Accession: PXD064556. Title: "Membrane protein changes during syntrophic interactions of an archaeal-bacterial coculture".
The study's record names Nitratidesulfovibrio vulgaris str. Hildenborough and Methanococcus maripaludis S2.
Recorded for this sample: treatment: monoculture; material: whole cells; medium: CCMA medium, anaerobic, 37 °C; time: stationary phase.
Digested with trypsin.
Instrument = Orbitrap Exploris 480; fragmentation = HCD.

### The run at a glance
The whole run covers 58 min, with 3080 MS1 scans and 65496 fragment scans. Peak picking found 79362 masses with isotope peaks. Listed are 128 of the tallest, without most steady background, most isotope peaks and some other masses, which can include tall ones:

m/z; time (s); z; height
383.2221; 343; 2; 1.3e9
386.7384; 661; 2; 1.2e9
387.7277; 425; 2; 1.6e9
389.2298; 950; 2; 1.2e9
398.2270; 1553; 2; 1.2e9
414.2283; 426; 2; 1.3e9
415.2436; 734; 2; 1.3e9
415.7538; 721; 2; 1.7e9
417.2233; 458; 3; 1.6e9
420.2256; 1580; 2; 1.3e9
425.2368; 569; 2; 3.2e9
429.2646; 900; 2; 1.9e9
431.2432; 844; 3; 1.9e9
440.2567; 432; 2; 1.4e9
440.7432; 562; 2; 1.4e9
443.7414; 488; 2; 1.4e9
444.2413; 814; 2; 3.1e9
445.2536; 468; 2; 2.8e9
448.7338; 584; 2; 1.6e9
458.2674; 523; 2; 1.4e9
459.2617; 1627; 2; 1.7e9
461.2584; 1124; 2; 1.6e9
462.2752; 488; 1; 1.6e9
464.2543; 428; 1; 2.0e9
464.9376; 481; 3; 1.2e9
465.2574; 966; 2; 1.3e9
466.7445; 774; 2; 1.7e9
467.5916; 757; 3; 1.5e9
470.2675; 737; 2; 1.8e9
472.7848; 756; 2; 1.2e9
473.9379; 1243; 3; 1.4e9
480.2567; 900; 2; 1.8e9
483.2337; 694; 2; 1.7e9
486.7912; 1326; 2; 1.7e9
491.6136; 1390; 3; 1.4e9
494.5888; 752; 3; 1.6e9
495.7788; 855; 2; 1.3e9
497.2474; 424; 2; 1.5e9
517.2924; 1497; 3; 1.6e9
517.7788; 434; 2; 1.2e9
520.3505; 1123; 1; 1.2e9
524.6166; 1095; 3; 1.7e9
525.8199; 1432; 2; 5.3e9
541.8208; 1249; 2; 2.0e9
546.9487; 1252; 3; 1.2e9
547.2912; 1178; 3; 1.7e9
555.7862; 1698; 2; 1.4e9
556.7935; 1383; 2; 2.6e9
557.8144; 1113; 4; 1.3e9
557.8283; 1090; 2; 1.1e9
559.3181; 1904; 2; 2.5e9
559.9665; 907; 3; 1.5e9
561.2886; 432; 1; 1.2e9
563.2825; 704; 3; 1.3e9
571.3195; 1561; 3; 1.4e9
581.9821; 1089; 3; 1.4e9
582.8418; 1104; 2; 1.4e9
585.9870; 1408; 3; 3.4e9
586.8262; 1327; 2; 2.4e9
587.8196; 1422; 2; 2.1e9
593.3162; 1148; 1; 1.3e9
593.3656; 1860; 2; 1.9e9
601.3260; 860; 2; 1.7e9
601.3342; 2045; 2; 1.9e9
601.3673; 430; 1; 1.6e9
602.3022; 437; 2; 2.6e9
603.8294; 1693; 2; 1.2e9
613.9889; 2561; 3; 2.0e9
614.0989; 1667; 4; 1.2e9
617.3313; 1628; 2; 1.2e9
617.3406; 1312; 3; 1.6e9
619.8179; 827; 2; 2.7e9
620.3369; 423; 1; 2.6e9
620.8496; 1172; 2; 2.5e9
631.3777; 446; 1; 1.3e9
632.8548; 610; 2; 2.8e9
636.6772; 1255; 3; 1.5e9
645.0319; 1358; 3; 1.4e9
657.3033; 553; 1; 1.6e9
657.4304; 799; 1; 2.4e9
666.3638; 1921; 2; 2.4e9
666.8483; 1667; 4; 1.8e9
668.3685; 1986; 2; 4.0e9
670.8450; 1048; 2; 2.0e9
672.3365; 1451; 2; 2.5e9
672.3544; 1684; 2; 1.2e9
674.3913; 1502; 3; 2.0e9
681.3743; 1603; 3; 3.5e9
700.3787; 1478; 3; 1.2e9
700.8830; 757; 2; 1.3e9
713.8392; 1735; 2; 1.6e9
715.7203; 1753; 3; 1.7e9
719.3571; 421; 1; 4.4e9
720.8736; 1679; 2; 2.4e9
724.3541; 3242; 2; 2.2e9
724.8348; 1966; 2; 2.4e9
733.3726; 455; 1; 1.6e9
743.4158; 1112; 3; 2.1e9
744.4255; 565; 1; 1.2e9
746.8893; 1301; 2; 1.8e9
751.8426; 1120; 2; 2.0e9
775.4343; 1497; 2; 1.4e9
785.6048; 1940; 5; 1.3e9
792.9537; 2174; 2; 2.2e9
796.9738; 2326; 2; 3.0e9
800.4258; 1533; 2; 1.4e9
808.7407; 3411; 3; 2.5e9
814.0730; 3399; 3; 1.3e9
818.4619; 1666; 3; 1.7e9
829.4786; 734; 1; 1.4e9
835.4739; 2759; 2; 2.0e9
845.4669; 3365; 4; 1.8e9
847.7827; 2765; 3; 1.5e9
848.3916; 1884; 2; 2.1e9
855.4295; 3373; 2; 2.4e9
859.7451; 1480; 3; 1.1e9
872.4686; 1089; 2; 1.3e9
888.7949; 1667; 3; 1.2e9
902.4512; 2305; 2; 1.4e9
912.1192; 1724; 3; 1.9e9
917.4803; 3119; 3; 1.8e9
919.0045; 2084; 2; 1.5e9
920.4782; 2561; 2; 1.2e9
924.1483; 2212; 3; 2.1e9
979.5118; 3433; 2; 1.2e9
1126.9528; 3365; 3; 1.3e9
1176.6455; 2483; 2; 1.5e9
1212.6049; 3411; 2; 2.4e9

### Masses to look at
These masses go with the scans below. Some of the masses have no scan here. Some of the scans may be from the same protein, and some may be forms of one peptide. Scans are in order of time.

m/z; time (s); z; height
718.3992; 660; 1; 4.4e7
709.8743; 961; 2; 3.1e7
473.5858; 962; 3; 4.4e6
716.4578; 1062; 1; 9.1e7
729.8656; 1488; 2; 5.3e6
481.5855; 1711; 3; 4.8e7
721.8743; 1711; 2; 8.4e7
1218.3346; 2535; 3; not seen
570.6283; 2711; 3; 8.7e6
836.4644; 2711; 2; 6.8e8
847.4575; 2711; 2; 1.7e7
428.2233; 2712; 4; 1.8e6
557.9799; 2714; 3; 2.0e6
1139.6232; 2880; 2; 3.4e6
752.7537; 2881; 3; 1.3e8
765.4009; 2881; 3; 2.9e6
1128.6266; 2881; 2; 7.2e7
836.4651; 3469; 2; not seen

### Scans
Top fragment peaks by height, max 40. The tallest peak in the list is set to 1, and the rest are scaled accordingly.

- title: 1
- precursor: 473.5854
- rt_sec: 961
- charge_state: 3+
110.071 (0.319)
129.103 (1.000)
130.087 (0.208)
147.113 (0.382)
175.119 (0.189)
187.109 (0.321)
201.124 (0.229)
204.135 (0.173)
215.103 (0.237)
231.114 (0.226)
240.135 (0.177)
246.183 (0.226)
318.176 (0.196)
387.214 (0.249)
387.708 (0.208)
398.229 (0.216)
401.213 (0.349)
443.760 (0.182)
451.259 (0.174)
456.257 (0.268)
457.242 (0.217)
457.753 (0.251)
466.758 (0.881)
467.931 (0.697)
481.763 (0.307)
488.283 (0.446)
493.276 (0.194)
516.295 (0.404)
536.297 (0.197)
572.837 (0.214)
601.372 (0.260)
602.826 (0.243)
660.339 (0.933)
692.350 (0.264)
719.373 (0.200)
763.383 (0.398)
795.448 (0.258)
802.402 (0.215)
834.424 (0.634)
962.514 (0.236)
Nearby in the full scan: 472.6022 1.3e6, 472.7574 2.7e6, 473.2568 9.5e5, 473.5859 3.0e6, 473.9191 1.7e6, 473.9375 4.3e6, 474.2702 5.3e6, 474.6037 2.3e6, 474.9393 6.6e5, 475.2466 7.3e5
Fragment assignments: y1 +K 147.113, y2 +V 246.183, y6 692.350, y7 +A 763.383, y8 +A 834.424, y9 +K 962.514, y9(2+) 481.763, y11(2+) +LE 602.826, y12(2+) +D 660.339, b2 +VD 215.103, y1-H2O 129.103, y1-NH3 130.087, a2 187.109
Possible identities: {"VDLEKAASTEEVK": 0.99}
Source protein: Large ribosomal subunit protein eL14 (rpl14e, Q6LZK2)
Likely interfering peptide: QFIVHGHIAVNGK (3+), giving y2 204.135, y3 318.176, y5 488.283, y6 601.372, y8 795.448

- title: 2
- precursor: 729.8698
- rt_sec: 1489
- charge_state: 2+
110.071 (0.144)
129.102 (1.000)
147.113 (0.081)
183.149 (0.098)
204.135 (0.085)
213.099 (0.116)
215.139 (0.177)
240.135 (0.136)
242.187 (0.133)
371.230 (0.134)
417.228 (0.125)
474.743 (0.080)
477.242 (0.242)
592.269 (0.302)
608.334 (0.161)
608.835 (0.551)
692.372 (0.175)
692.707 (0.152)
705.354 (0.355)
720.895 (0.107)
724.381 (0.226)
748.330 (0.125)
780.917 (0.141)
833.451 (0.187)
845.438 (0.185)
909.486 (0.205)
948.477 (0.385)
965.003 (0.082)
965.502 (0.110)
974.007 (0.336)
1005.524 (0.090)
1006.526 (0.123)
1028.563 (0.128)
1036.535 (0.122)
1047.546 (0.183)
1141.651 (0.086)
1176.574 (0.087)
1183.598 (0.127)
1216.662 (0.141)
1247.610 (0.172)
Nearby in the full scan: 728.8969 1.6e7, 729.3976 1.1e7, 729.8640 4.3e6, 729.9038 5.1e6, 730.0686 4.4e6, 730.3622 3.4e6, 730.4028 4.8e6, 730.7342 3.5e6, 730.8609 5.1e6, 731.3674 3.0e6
Fragment assignments: y1 +K 147.113, y9 1036.535, b10 1183.598, y1-H2O 129.102
Possible identities: {"M(ox)KFFLDTANVEK": 0.90}
Source protein: Probable transaldolase (tal, Q6LXP1)
Likely interfering peptide: LKEKEIGTELVDKLDSTNR (3+), giving b2 242.187, b3 371.230, y4 477.242, y5 592.269, y6 705.354, y7 833.451, y8 948.477, b9 1028.563, y9 1047.546, b10 1141.651

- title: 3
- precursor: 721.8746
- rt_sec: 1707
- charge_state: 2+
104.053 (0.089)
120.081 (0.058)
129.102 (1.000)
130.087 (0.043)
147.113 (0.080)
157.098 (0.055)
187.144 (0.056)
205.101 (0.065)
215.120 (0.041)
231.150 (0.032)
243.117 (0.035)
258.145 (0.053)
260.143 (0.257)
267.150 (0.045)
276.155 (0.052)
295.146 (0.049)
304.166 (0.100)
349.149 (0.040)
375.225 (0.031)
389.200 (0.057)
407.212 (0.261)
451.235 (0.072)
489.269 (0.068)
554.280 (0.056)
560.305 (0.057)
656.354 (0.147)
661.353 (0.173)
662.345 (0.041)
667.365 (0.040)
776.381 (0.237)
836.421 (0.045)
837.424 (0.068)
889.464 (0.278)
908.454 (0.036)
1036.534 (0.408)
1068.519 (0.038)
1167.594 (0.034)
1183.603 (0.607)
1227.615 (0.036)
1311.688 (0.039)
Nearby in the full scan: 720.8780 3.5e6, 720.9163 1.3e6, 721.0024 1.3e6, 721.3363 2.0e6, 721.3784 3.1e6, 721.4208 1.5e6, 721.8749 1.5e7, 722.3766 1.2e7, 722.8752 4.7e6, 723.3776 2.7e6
Compared with scan 2, the neutral mass is about 15.99 Da lighter. Recurring here: that scan's y1 and y9. Shifted by that mass: that scan's b10 to 1167.594.
Fragment assignments: y1 +K 147.113, y2 +E 276.155, y3 +V 375.225, y4 +N 489.269, y5 +A 560.305, y6 +T 661.353, y7 +D 776.381, y8 +L 889.464, y9 +F 1036.534, y10 +F 1183.603, y11 +K 1311.688, y11(2+) 656.354, b2 +MK 260.143, b3 +F 407.212, b4 +F 554.280, b5 +L 667.365, b9 1068.519, b10 +V 1167.594, y1-H2O 129.102, y1-NH3 130.087, y2-H2O 258.145, b2-NH3 243.117, b3-H2O 389.200, internal FF-CO 267.150, internal FF 295.146, M immonium 104.053, F immonium 120.081
Possible identities: {"MKFFLDTANVEK": 0.99}
Source protein: Probable transaldolase (tal, Q6LXP1)

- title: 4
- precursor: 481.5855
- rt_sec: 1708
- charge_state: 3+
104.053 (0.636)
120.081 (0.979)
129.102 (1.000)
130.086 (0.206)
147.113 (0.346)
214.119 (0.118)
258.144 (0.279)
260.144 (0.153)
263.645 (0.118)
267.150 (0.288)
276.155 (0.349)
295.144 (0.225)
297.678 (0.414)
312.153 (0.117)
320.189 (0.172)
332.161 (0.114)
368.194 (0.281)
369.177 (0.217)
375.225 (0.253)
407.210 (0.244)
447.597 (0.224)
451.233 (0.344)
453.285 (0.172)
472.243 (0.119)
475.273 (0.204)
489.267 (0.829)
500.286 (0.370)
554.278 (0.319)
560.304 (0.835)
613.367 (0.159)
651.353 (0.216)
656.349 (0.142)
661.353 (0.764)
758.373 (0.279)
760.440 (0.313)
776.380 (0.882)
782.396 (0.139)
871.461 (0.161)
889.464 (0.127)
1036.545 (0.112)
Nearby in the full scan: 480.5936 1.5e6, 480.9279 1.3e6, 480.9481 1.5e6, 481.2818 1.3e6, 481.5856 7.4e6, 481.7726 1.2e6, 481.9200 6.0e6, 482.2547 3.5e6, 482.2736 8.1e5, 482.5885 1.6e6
Same neutral mass as scan 3, at another charge and at about the same time. The peaks in common include that scan's y3, y4, y5, y6, y7, y8, y9 and y11(2+).
Fragment assignments: y1 +K 147.113, y2 +E 276.155, y3 +V 375.225, y4 +N 489.267, y5 +A 560.304, y6 +T 661.353, y7 +D 776.380, y8 +L 889.464, y9 +F 1036.545, y11(2+) +KF 656.349, b2 +MK 260.144, b3 +F 407.210, b4 +F 554.278, b6 +LD 782.396, y1-H2O 129.102, y1-NH3 130.086, y2-H2O 258.144, y4-NH3 472.243, y7-H2O 758.373, y8-H2O 871.461, internal NV 214.119, internal FF-CO 267.150, internal FF 295.144, M immonium 104.053, F immonium 120.081
Possible identities: {"MKFFLDTANVEK": 0.99}
Source protein: Probable transaldolase (tal, Q6LXP1)

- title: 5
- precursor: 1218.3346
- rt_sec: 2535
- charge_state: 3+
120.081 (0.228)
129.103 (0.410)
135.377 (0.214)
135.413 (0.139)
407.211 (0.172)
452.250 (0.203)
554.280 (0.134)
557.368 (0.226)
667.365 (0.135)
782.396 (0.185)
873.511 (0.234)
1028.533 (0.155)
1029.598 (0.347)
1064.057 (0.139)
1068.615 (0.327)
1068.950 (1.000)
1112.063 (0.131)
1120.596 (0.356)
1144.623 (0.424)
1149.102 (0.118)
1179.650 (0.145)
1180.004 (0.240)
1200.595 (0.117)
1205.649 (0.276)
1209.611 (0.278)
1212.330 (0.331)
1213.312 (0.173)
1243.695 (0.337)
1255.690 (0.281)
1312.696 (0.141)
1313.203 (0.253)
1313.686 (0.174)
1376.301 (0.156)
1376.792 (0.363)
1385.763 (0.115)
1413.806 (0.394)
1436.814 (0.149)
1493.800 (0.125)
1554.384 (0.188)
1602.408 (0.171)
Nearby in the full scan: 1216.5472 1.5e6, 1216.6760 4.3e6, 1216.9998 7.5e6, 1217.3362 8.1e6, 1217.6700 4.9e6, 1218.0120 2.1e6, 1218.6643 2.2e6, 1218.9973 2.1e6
Compared with scan 4, this peptide measures about 2210.25 Da heavier. Shared peaks include that scan's b3, b4 and b6.
Fragment assignments: y5 557.368, y8 +TTN 873.511, y10 +GV 1029.598, y11 +D 1144.623, y12 +V 1243.695, y14 +GL 1413.806, y26(2+) 1385.763, y28(2+) +DT 1493.800, b3 +MKF 407.211, b4 +F 554.280, b5 +L 667.365, b6 +D 782.396, b17(2+) 1028.533, b18(2+) +A 1064.057, b19(2+) +L 1120.596, b20(2+) +G 1149.102, b21(2+) +L 1205.649, b23(2+) +VD 1312.696, y1-H2O 129.103, precursor-H2O(3+) 1212.330, F immonium 120.081, b23(2+)+i 1313.203
Possible identities: {"MKFFLDTANVEKIKEFNALGLVDGVTTNPSLIK": 0.90}
Source protein: Probable transaldolase (tal, Q6LXP1)

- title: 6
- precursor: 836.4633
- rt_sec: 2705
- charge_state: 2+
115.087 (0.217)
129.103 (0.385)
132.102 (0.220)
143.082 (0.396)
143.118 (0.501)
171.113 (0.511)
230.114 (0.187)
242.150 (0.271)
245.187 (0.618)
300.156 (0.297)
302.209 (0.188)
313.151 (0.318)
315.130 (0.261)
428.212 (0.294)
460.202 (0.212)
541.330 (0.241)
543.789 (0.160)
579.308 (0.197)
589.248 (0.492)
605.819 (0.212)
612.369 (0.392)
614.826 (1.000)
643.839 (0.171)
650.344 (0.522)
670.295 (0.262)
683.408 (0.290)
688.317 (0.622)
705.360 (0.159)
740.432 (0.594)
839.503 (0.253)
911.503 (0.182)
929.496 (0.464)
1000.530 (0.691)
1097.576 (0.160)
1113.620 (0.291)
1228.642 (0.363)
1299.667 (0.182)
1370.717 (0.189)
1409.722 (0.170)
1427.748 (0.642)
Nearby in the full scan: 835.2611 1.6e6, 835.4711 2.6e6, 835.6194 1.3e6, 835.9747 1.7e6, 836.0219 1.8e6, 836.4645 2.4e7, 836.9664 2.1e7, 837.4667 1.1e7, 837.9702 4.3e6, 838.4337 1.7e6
Fragment assignments: y1 +L 132.102, y2 +L 245.187, y3 +G 302.209, b2 +AA 143.082, b3 +S 230.114, b5 +TE 460.202, b6 +E 589.248, b7 +V 688.317, b9 +KL 929.496, b10 +A 1000.530, b11 +L 1113.620, b12 +D 1228.642, b12(2+) 614.826, b13(2+) +A 650.344, b14 +A 1370.717, b15 +G 1427.748, b4-H2O 313.151, b12-H2O(2+) 605.819, b15-H2O 1409.722, a2 115.087, internal GL-CO 143.118, internal GL 171.113, internal AGL 242.150, internal ALD 300.156, internal DAAG 315.130
Possible identities: {"AASTEEVKLALDAAGLL": 0.99}
Source protein: Large ribosomal subunit protein eL14 (rpl14e, Q6LZK2)

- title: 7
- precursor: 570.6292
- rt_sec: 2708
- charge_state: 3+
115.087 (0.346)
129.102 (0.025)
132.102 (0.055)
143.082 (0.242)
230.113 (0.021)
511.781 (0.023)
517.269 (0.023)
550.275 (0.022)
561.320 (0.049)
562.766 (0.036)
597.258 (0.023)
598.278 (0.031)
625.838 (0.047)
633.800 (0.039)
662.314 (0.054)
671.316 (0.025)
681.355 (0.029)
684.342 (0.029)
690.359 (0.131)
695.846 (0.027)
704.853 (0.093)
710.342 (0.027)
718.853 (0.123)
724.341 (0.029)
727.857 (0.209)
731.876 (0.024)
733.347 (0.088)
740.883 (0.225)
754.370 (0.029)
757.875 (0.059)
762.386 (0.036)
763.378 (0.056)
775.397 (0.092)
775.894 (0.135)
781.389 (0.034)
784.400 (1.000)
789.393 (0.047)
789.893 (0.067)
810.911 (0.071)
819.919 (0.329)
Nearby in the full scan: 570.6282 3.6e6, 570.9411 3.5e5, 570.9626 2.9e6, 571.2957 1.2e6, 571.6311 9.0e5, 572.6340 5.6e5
Relative to scan 6, this peptide measures about 37.95 Da heavier. Shared peaks include scan 6's b2, b3 and y1. Moved by the same mass, divided by the ion's charge: that scan's b12(2+) to 633.800.
Fragment assignments: y1 +L 132.102, y6 597.258, y7 +L 710.342, y10(2+) +KLA 511.781, y11(2+) +V 561.320, y12(2+) +E 625.838, y13(2+) +E 690.359, y14(2+) +T 740.883, y15(2+) +S 784.400, y16(2+) +A 819.919, b2 +AA 143.082, b3 +S 230.113, b12(2+) 633.800, b15(2+) +AAG 733.347, b16(2+) +L 789.893, y13-H2O(2+) 681.355, y14-H2O(2+) 731.876, y15-H2O(2+) 775.397, y16-H2O(2+) 810.911, b15-H2O(2+) 724.341, a2 115.087, y15-H2O(2+)+i 775.894
Possible identities: {"AASTEEVKLALDAAGLL plus a calcium ion in place of two protons (+37.947 Da), site not determined": 0.90}
Source protein: Large ribosomal subunit protein eL14 (rpl14e, Q6LZK2)

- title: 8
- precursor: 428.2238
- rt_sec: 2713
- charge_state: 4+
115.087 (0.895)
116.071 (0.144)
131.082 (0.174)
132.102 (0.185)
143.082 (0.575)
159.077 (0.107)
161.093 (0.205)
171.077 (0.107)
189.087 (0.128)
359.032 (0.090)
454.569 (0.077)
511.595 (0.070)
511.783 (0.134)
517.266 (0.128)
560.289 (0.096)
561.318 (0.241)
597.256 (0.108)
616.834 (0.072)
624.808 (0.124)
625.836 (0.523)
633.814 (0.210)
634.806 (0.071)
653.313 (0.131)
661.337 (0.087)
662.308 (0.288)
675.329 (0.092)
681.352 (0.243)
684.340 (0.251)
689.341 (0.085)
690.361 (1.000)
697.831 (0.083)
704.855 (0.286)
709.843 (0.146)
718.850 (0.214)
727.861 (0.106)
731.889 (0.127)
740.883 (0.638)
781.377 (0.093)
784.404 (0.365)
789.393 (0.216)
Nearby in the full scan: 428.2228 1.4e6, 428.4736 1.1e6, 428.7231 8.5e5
The same neutral mass as scan 7, in a different charge state and at about the same time. Shared peaks include scan 7's y1, y6, y10(2+), y11(2+), y12(2+), y13(2+), y14(2+) and y15(2+).
Fragment assignments: y1 +L 132.102, y6 597.256, y8 +AL 781.377, y10(2+) +KL 511.783, y11(2+) +V 561.318, y12(2+) +E 625.836, y13(2+) +E 690.361, y14(2+) +T 740.883, y15(2+) +S 784.404, b2 +AA 143.082, y12-H2O(2+) 616.834, y13-H2O(2+) 681.352, a2 115.087, internal AS-CO 131.082, internal AS 159.077, internal ST-CO 161.093, internal ST-H2O 171.077, internal ST 189.087
Possible identities: {"AASTEEVKLALDAAGLL + a calcium ion in place of two protons (+37.947 Da) (site open)": 0.90}
Source protein: Large ribosomal subunit protein eL14 (rpl14e, Q6LZK2)

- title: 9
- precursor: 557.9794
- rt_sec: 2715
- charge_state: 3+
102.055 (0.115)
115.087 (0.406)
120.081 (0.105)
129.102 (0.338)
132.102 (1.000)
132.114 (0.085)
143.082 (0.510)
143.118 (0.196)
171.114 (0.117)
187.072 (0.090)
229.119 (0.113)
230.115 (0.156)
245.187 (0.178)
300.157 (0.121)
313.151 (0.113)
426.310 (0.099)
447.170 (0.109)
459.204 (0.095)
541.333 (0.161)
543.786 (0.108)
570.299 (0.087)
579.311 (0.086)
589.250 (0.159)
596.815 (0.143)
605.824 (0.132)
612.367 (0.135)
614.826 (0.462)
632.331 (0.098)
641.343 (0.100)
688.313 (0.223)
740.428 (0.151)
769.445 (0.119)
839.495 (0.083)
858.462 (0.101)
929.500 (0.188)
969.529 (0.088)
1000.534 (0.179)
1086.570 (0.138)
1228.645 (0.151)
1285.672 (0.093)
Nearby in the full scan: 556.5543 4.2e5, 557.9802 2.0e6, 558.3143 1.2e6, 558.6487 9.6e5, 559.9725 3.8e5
The same neutral mass as scan 6, in a different charge state and at about the same time. Recurring here: scan 6's b6, b7, b9, b10, b12, b12(2+), y1 and y2.
Fragment assignments: y1 +L 132.102, y2 +L 245.187, b2 +AA 143.082, b3 +S 230.115, b6 +TEE 589.250, b7 +V 688.313, b9 +KL 929.500, b10 +A 1000.534, b12 +LD 1228.645, b12(2+) 614.826, b4-H2O 313.151, b12-H2O(2+) 605.824, b13-H2O(2+) 641.343, a2 115.087, internal GL-CO 143.118, internal GL 171.114, internal DA 187.072, internal EV 229.119, internal ALD 300.157, internal KLAL 426.310, internal STEE 447.170, E immonium 102.055
Possible identities: {"AASTEEVKLALDAAGLL": 0.99}
Source protein: Large ribosomal subunit protein eL14 (rpl14e, Q6LZK2)

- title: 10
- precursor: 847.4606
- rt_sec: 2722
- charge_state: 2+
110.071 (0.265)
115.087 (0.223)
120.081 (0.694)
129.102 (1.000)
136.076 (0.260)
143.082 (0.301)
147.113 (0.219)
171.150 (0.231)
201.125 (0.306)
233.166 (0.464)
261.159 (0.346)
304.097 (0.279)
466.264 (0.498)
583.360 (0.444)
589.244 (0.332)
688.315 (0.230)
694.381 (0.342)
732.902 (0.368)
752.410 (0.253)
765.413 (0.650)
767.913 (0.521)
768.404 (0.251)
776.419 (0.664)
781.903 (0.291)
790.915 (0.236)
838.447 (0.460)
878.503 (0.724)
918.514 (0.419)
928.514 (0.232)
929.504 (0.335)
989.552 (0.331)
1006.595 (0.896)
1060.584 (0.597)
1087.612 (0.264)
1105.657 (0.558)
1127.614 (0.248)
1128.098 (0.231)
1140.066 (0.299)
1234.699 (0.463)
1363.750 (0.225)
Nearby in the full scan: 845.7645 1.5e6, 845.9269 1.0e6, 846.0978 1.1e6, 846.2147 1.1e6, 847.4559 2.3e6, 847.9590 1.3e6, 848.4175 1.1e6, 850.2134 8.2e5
Against scan 9, the neutral mass is about 21.99 Da heavier. The peaks in common include scan 9's b2, b6, b7 and b9.
Fragment assignments: y7 694.381, y8 +A 765.413, y9 +L 878.503, y10 +K 1006.595, y11 +V 1105.657, y12 +E 1234.699, y13 +E 1363.750, y14(2+) +T 732.902, y15(2+) +S 776.419, b2 +AA 143.082, b6 589.244, b7 +V 688.315, b9 +KL 929.504, b16(2+) 781.903, y10-NH3 989.552, y15-NH3(2+) 767.913, a2 115.087, precursor-H2O(2+) 838.447
Possible identities: {"AASTEEVKLALDAAGLL with a sodium ion in place of a proton (+21.982 Da); the site is not settled": 0.90}
Source protein: Large ribosomal subunit protein eL14 (rpl14e, Q6LZK2)

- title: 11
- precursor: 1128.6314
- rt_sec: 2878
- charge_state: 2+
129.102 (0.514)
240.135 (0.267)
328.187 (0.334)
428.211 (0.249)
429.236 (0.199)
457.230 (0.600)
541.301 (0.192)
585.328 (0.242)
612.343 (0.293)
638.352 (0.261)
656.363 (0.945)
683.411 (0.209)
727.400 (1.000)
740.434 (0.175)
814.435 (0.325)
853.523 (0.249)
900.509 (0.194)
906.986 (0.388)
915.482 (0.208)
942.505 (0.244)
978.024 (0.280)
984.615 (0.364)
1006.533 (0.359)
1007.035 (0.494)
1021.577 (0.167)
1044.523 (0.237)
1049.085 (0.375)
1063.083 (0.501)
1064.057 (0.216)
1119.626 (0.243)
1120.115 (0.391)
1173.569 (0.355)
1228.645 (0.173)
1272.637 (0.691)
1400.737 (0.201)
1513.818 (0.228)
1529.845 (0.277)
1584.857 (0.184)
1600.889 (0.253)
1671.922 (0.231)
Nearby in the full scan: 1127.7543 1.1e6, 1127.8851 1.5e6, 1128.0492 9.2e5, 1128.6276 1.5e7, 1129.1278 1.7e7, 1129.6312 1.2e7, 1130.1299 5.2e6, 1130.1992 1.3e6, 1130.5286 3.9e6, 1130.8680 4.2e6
Compared with scan 9, this peptide measures about 584.33 Da heavier. Shifted by that mass: scan 9's b2 to 727.400 (b7 here), b3 to 814.435 (b8 here), b6 to 1173.569 (b11 here), b7 to 1272.637 (b12 here), b9 to 1513.818 (b14 here).
Fragment assignments: y10 984.615, y15 1529.845, y16 +A 1600.889, y17 +A 1671.922, y18(2+) +K 900.509, y20(2+) +LE 1021.577, b3 +VDL 328.187, b4 +E 457.230, b5 +K 585.328, b6 +A 656.363, b7 +A 727.400, b8 +S 814.435, b9 +T 915.482, b10 +E 1044.523, b11 +E 1173.569, b12 +V 1272.637, b13 +K 1400.737, b14 +L 1513.818, b15 +A 1584.857, b17(2+) +LD 906.986, b18(2+) +A 942.505, b19(2+) +A 978.024, b20(2+) +G 1006.533, b21(2+) +L 1063.083, y6-H2O 541.301, b6-H2O 638.352, a4 429.236, precursor-H2O(2+) 1119.626, precursor-NH3(2+) 1120.115, b20(2+)+i 1007.035
Possible identities: {"VDLEKAASTEEVKLALDAAGLL": 0.99}
Source protein: Large ribosomal subunit protein eL14 (rpl14e, Q6LZK2)

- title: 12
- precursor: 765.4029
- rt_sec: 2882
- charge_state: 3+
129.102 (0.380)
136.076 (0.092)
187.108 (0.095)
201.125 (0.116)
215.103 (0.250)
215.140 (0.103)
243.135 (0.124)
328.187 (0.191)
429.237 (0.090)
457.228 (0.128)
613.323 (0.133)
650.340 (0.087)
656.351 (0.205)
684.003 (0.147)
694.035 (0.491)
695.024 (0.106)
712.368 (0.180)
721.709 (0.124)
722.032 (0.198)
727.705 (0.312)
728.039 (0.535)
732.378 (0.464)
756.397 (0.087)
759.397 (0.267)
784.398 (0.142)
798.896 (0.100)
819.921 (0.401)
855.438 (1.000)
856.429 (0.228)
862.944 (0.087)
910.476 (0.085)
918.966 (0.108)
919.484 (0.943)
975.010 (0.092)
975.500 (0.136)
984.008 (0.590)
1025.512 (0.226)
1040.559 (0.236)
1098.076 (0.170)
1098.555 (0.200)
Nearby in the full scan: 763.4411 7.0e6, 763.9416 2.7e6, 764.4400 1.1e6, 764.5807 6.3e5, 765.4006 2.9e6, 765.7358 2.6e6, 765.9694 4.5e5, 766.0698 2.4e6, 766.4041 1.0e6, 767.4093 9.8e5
Fragment assignments: y15(2+) 784.398, y16(2+) +A 819.921, y17(2+) +A 855.438, y18(2+) +K 919.484, y19(2+) +E 984.008, y20(2+) +L 1040.559, y20(3+) 694.035, y21(2+) +D 1098.076, b2 +VD 215.103, b3 +L 328.187, b4 +E 457.228, b6 +KA 656.351, b20(2+) 1025.512, y14-NH3(2+) 732.378, y18-H2O(2+) 910.476, y19-H2O(2+) 975.010, y19-NH3(2+) 975.500, a2 187.108, a4 429.237, precursor-H2O(3+) 759.397, internal LE-CO 215.140, internal LE 243.135
Possible identities: {"VDLEKAASTEEVKLALDAAGLL + a calcium ion in place of two protons (+37.947 Da) (site open)": 0.40, "none of these": 0.60}
Source protein: Large ribosomal subunit protein eL14 (rpl14e, Q6LZK2), if the peptide is right

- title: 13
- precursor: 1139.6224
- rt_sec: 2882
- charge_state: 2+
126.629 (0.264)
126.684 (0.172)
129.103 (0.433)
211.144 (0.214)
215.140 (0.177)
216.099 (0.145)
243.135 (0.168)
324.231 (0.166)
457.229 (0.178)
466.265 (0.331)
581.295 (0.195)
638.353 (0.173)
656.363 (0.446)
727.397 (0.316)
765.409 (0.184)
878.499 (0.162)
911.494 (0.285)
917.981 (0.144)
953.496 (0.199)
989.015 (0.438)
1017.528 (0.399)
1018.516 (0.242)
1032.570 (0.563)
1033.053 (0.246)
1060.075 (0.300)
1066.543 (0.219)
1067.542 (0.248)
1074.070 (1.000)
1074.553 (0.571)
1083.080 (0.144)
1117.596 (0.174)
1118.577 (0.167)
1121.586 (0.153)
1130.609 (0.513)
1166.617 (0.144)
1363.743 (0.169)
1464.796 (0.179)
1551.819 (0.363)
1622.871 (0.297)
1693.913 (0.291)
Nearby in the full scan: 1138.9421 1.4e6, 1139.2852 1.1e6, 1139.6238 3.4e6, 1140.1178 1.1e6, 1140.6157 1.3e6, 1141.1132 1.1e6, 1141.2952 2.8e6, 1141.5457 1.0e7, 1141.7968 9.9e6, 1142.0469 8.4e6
Compared with scan 11, the neutral mass is about 21.98 Da heavier. Shared peaks include scan 11's b4, b6 and b7. Moved by the same mass, divided by the ion's charge: scan 11's b17(2+) to 917.981, b18(2+) to 953.496, b19(2+) to 989.015, b20(2+) to 1017.528, b21(2+) to 1074.070.
Fragment assignments: y6 581.295, y8 +AL 765.409, y9 +L 878.499, y13 1363.743, y14 +T 1464.796, y15 +S 1551.819, y16 +A 1622.871, y17 +A 1693.913, y18(2+) +K 911.494, y20(2+) +LE 1032.570, b4 457.229, b6 +KA 656.363, b7 +A 727.397, b17(2+) 917.981, b18(2+) +A 953.496, b19(2+) +A 989.015, b20(2+) +G 1017.528, b21(2+) +L 1074.070, b6-H2O 638.353, precursor-H2O(2+) 1130.609, internal LE-CO 215.140, internal LE 243.135
Possible identities: {"VDLEKAASTEEVKLALDAAGLL plus a sodium ion in place of a proton (+21.982 Da), site not determined": 0.90}
Source protein: Large ribosomal subunit protein eL14 (rpl14e, Q6LZK2)

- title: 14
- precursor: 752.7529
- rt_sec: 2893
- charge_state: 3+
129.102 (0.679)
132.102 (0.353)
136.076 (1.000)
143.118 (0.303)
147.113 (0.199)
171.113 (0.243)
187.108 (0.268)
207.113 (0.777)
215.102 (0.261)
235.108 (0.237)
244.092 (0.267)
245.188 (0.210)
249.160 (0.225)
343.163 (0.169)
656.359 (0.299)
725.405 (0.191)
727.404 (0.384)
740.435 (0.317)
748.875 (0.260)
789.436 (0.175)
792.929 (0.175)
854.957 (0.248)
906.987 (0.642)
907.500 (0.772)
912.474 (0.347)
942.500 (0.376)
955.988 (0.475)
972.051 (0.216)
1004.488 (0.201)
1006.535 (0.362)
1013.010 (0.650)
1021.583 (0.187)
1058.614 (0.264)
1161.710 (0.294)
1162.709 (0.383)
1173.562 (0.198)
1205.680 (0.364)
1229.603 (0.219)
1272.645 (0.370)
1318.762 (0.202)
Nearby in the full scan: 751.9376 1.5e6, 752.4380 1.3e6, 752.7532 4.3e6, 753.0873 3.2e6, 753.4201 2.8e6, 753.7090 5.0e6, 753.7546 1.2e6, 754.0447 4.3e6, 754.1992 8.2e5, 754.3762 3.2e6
The same neutral mass as scan 11, in a different charge state and at about the same time. The peaks in common include that scan's b6, b7, b11, b12, b17(2+), b18(2+), b20(2+) and y20(2+).
Fragment assignments: y1 +L 132.102, y2 +L 245.188, y20(2+) 1021.583, b2 +VD 215.102, b6 656.359, b7 +A 727.404, b11 1173.562, b12 +V 1272.645, b15(2+) +KLA 792.929, b17(2+) +LD 906.987, b18(2+) +A 942.500, b20(2+) +AG 1006.535, a2 187.108
Possible identities: {"VDLEKAASTEEVKLALDAAGLL": 0.90}
Source protein: Large ribosomal subunit protein eL14 (rpl14e, Q6LZK2)

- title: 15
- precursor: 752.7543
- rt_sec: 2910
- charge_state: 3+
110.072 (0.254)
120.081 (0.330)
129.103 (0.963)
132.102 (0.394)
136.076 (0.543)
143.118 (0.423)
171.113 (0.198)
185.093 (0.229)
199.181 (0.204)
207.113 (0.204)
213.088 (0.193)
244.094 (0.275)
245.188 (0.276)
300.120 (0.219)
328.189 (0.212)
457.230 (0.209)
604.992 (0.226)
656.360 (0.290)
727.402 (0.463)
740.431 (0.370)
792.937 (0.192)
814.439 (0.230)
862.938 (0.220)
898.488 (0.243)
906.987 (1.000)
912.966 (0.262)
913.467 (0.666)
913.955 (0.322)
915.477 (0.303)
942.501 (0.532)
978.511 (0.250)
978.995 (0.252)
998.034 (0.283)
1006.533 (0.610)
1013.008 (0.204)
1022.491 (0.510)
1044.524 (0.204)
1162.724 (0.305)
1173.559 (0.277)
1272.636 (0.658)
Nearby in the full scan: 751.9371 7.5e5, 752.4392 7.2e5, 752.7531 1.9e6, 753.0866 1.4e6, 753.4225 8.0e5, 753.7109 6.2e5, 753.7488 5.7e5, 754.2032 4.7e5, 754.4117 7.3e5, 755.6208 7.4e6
The same precursor as scan 14 and at about the same time. Shared peaks include that scan's b11, b12, b15(2+), b17(2+), b18(2+), b20(2+), y1 and y2.
Fragment assignments: y1 +L 132.102, y2 +L 245.188, b3 +VDL 328.189, b4 +E 457.230, b6 +KA 656.360, b7 +A 727.402, b8 +S 814.439, b9 +T 915.477, b10 +E 1044.524, b11 +E 1173.559, b12 +V 1272.636, b15(2+) +KLA 792.937, b17(2+) +LD 906.987, b18(2+) +A 942.501, b20(2+) +AG 1006.533, b17-NH3(2+) 898.488, b20-NH3(2+) 998.034, internal GL-CO 143.118, internal GL 171.113
Possible identities: {"VDLEKAASTEEVKLALDAAGLL": 0.99}
Source protein: Large ribosomal subunit protein eL14 (rpl14e, Q6LZK2)

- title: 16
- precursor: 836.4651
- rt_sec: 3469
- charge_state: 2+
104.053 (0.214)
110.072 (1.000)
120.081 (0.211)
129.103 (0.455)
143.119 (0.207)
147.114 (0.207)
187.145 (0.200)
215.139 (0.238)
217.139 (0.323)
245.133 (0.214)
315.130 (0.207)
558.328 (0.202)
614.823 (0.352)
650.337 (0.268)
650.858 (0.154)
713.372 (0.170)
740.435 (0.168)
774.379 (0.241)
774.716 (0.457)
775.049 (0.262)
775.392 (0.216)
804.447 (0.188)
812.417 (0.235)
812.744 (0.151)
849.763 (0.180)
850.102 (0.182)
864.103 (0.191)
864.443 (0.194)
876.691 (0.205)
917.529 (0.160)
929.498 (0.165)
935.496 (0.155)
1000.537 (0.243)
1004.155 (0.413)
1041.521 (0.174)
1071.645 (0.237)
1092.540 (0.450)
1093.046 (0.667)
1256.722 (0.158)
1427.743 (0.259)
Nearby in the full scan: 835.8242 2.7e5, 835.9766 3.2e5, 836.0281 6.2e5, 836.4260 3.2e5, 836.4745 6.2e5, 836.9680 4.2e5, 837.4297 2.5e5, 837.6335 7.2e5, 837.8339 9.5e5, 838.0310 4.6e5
The same neutral mass as scan 9, at another charge, but 13 min later. Recurring here: scan 9's b9, b10 and b12(2+).
Fragment assignments: b9 929.498, b10 +A 1000.537, b12(2+) +LD 614.823, b13(2+) +A 650.337, b15 +AG 1427.743
Possible identities: {"AASTEEVKLALDAAGLL": 0.90}
Source protein: Large ribosomal subunit protein eL14 (rpl14e, Q6LZK2)

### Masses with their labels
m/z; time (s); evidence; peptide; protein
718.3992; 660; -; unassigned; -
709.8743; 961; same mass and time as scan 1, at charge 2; VDLEKAASTEEVK; rpl14e
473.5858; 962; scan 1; VDLEKAASTEEVK; rpl14e
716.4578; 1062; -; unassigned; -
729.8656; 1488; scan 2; M(ox)KFFLDTANVEK; tal
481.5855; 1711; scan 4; MKFFLDTANVEK; tal
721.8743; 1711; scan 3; MKFFLDTANVEK; tal
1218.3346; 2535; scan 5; MKFFLDTANVEKIKEFNALGLVDGVTTNPSLIK; tal
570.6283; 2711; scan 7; AASTEEVKLALDAAGLL, carrying a calcium ion in place of two protons (+37.947 Da) at an undetermined site; rpl14e
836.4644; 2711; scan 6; AASTEEVKLALDAAGLL; rpl14e
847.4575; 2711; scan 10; AASTEEVKLALDAAGLL with a sodium ion in place of a proton (+21.982 Da) (unlocalised); rpl14e
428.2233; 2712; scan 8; AASTEEVKLALDAAGLL, carrying a calcium ion in place of two protons (+37.947 Da) at an undetermined site; rpl14e
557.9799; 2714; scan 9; AASTEEVKLALDAAGLL; rpl14e
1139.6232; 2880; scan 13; VDLEKAASTEEVKLALDAAGLL with a sodium ion in place of a proton (+21.982 Da); the site is not settled; rpl14e
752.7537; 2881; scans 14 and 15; VDLEKAASTEEVKLALDAAGLL; rpl14e
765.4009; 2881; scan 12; VDLEKAASTEEVKLALDAAGLL + a calcium ion in place of two protons (+37.947 Da) (site open) (only a guess); rpl14e, if the peptide is right
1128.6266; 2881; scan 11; VDLEKAASTEEVKLALDAAGLL; rpl14e
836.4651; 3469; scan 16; AASTEEVKLALDAAGLL; rpl14e

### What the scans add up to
- Scans 1, 6, 7, 8, 9, 10, 11, 13, 14, 15 and 16: 3 peptides of Large ribosomal subunit protein eL14 (rpl14e, Q6LZK2). These scans cover residues 56-77 of its 77 residues. Scan 12 may belong here too.
- Scans 2, 3, 4 and 5: 2 peptides of Probable transaldolase (tal, Q6LXP1). These scans cover residues 1-33 of its 215 residues.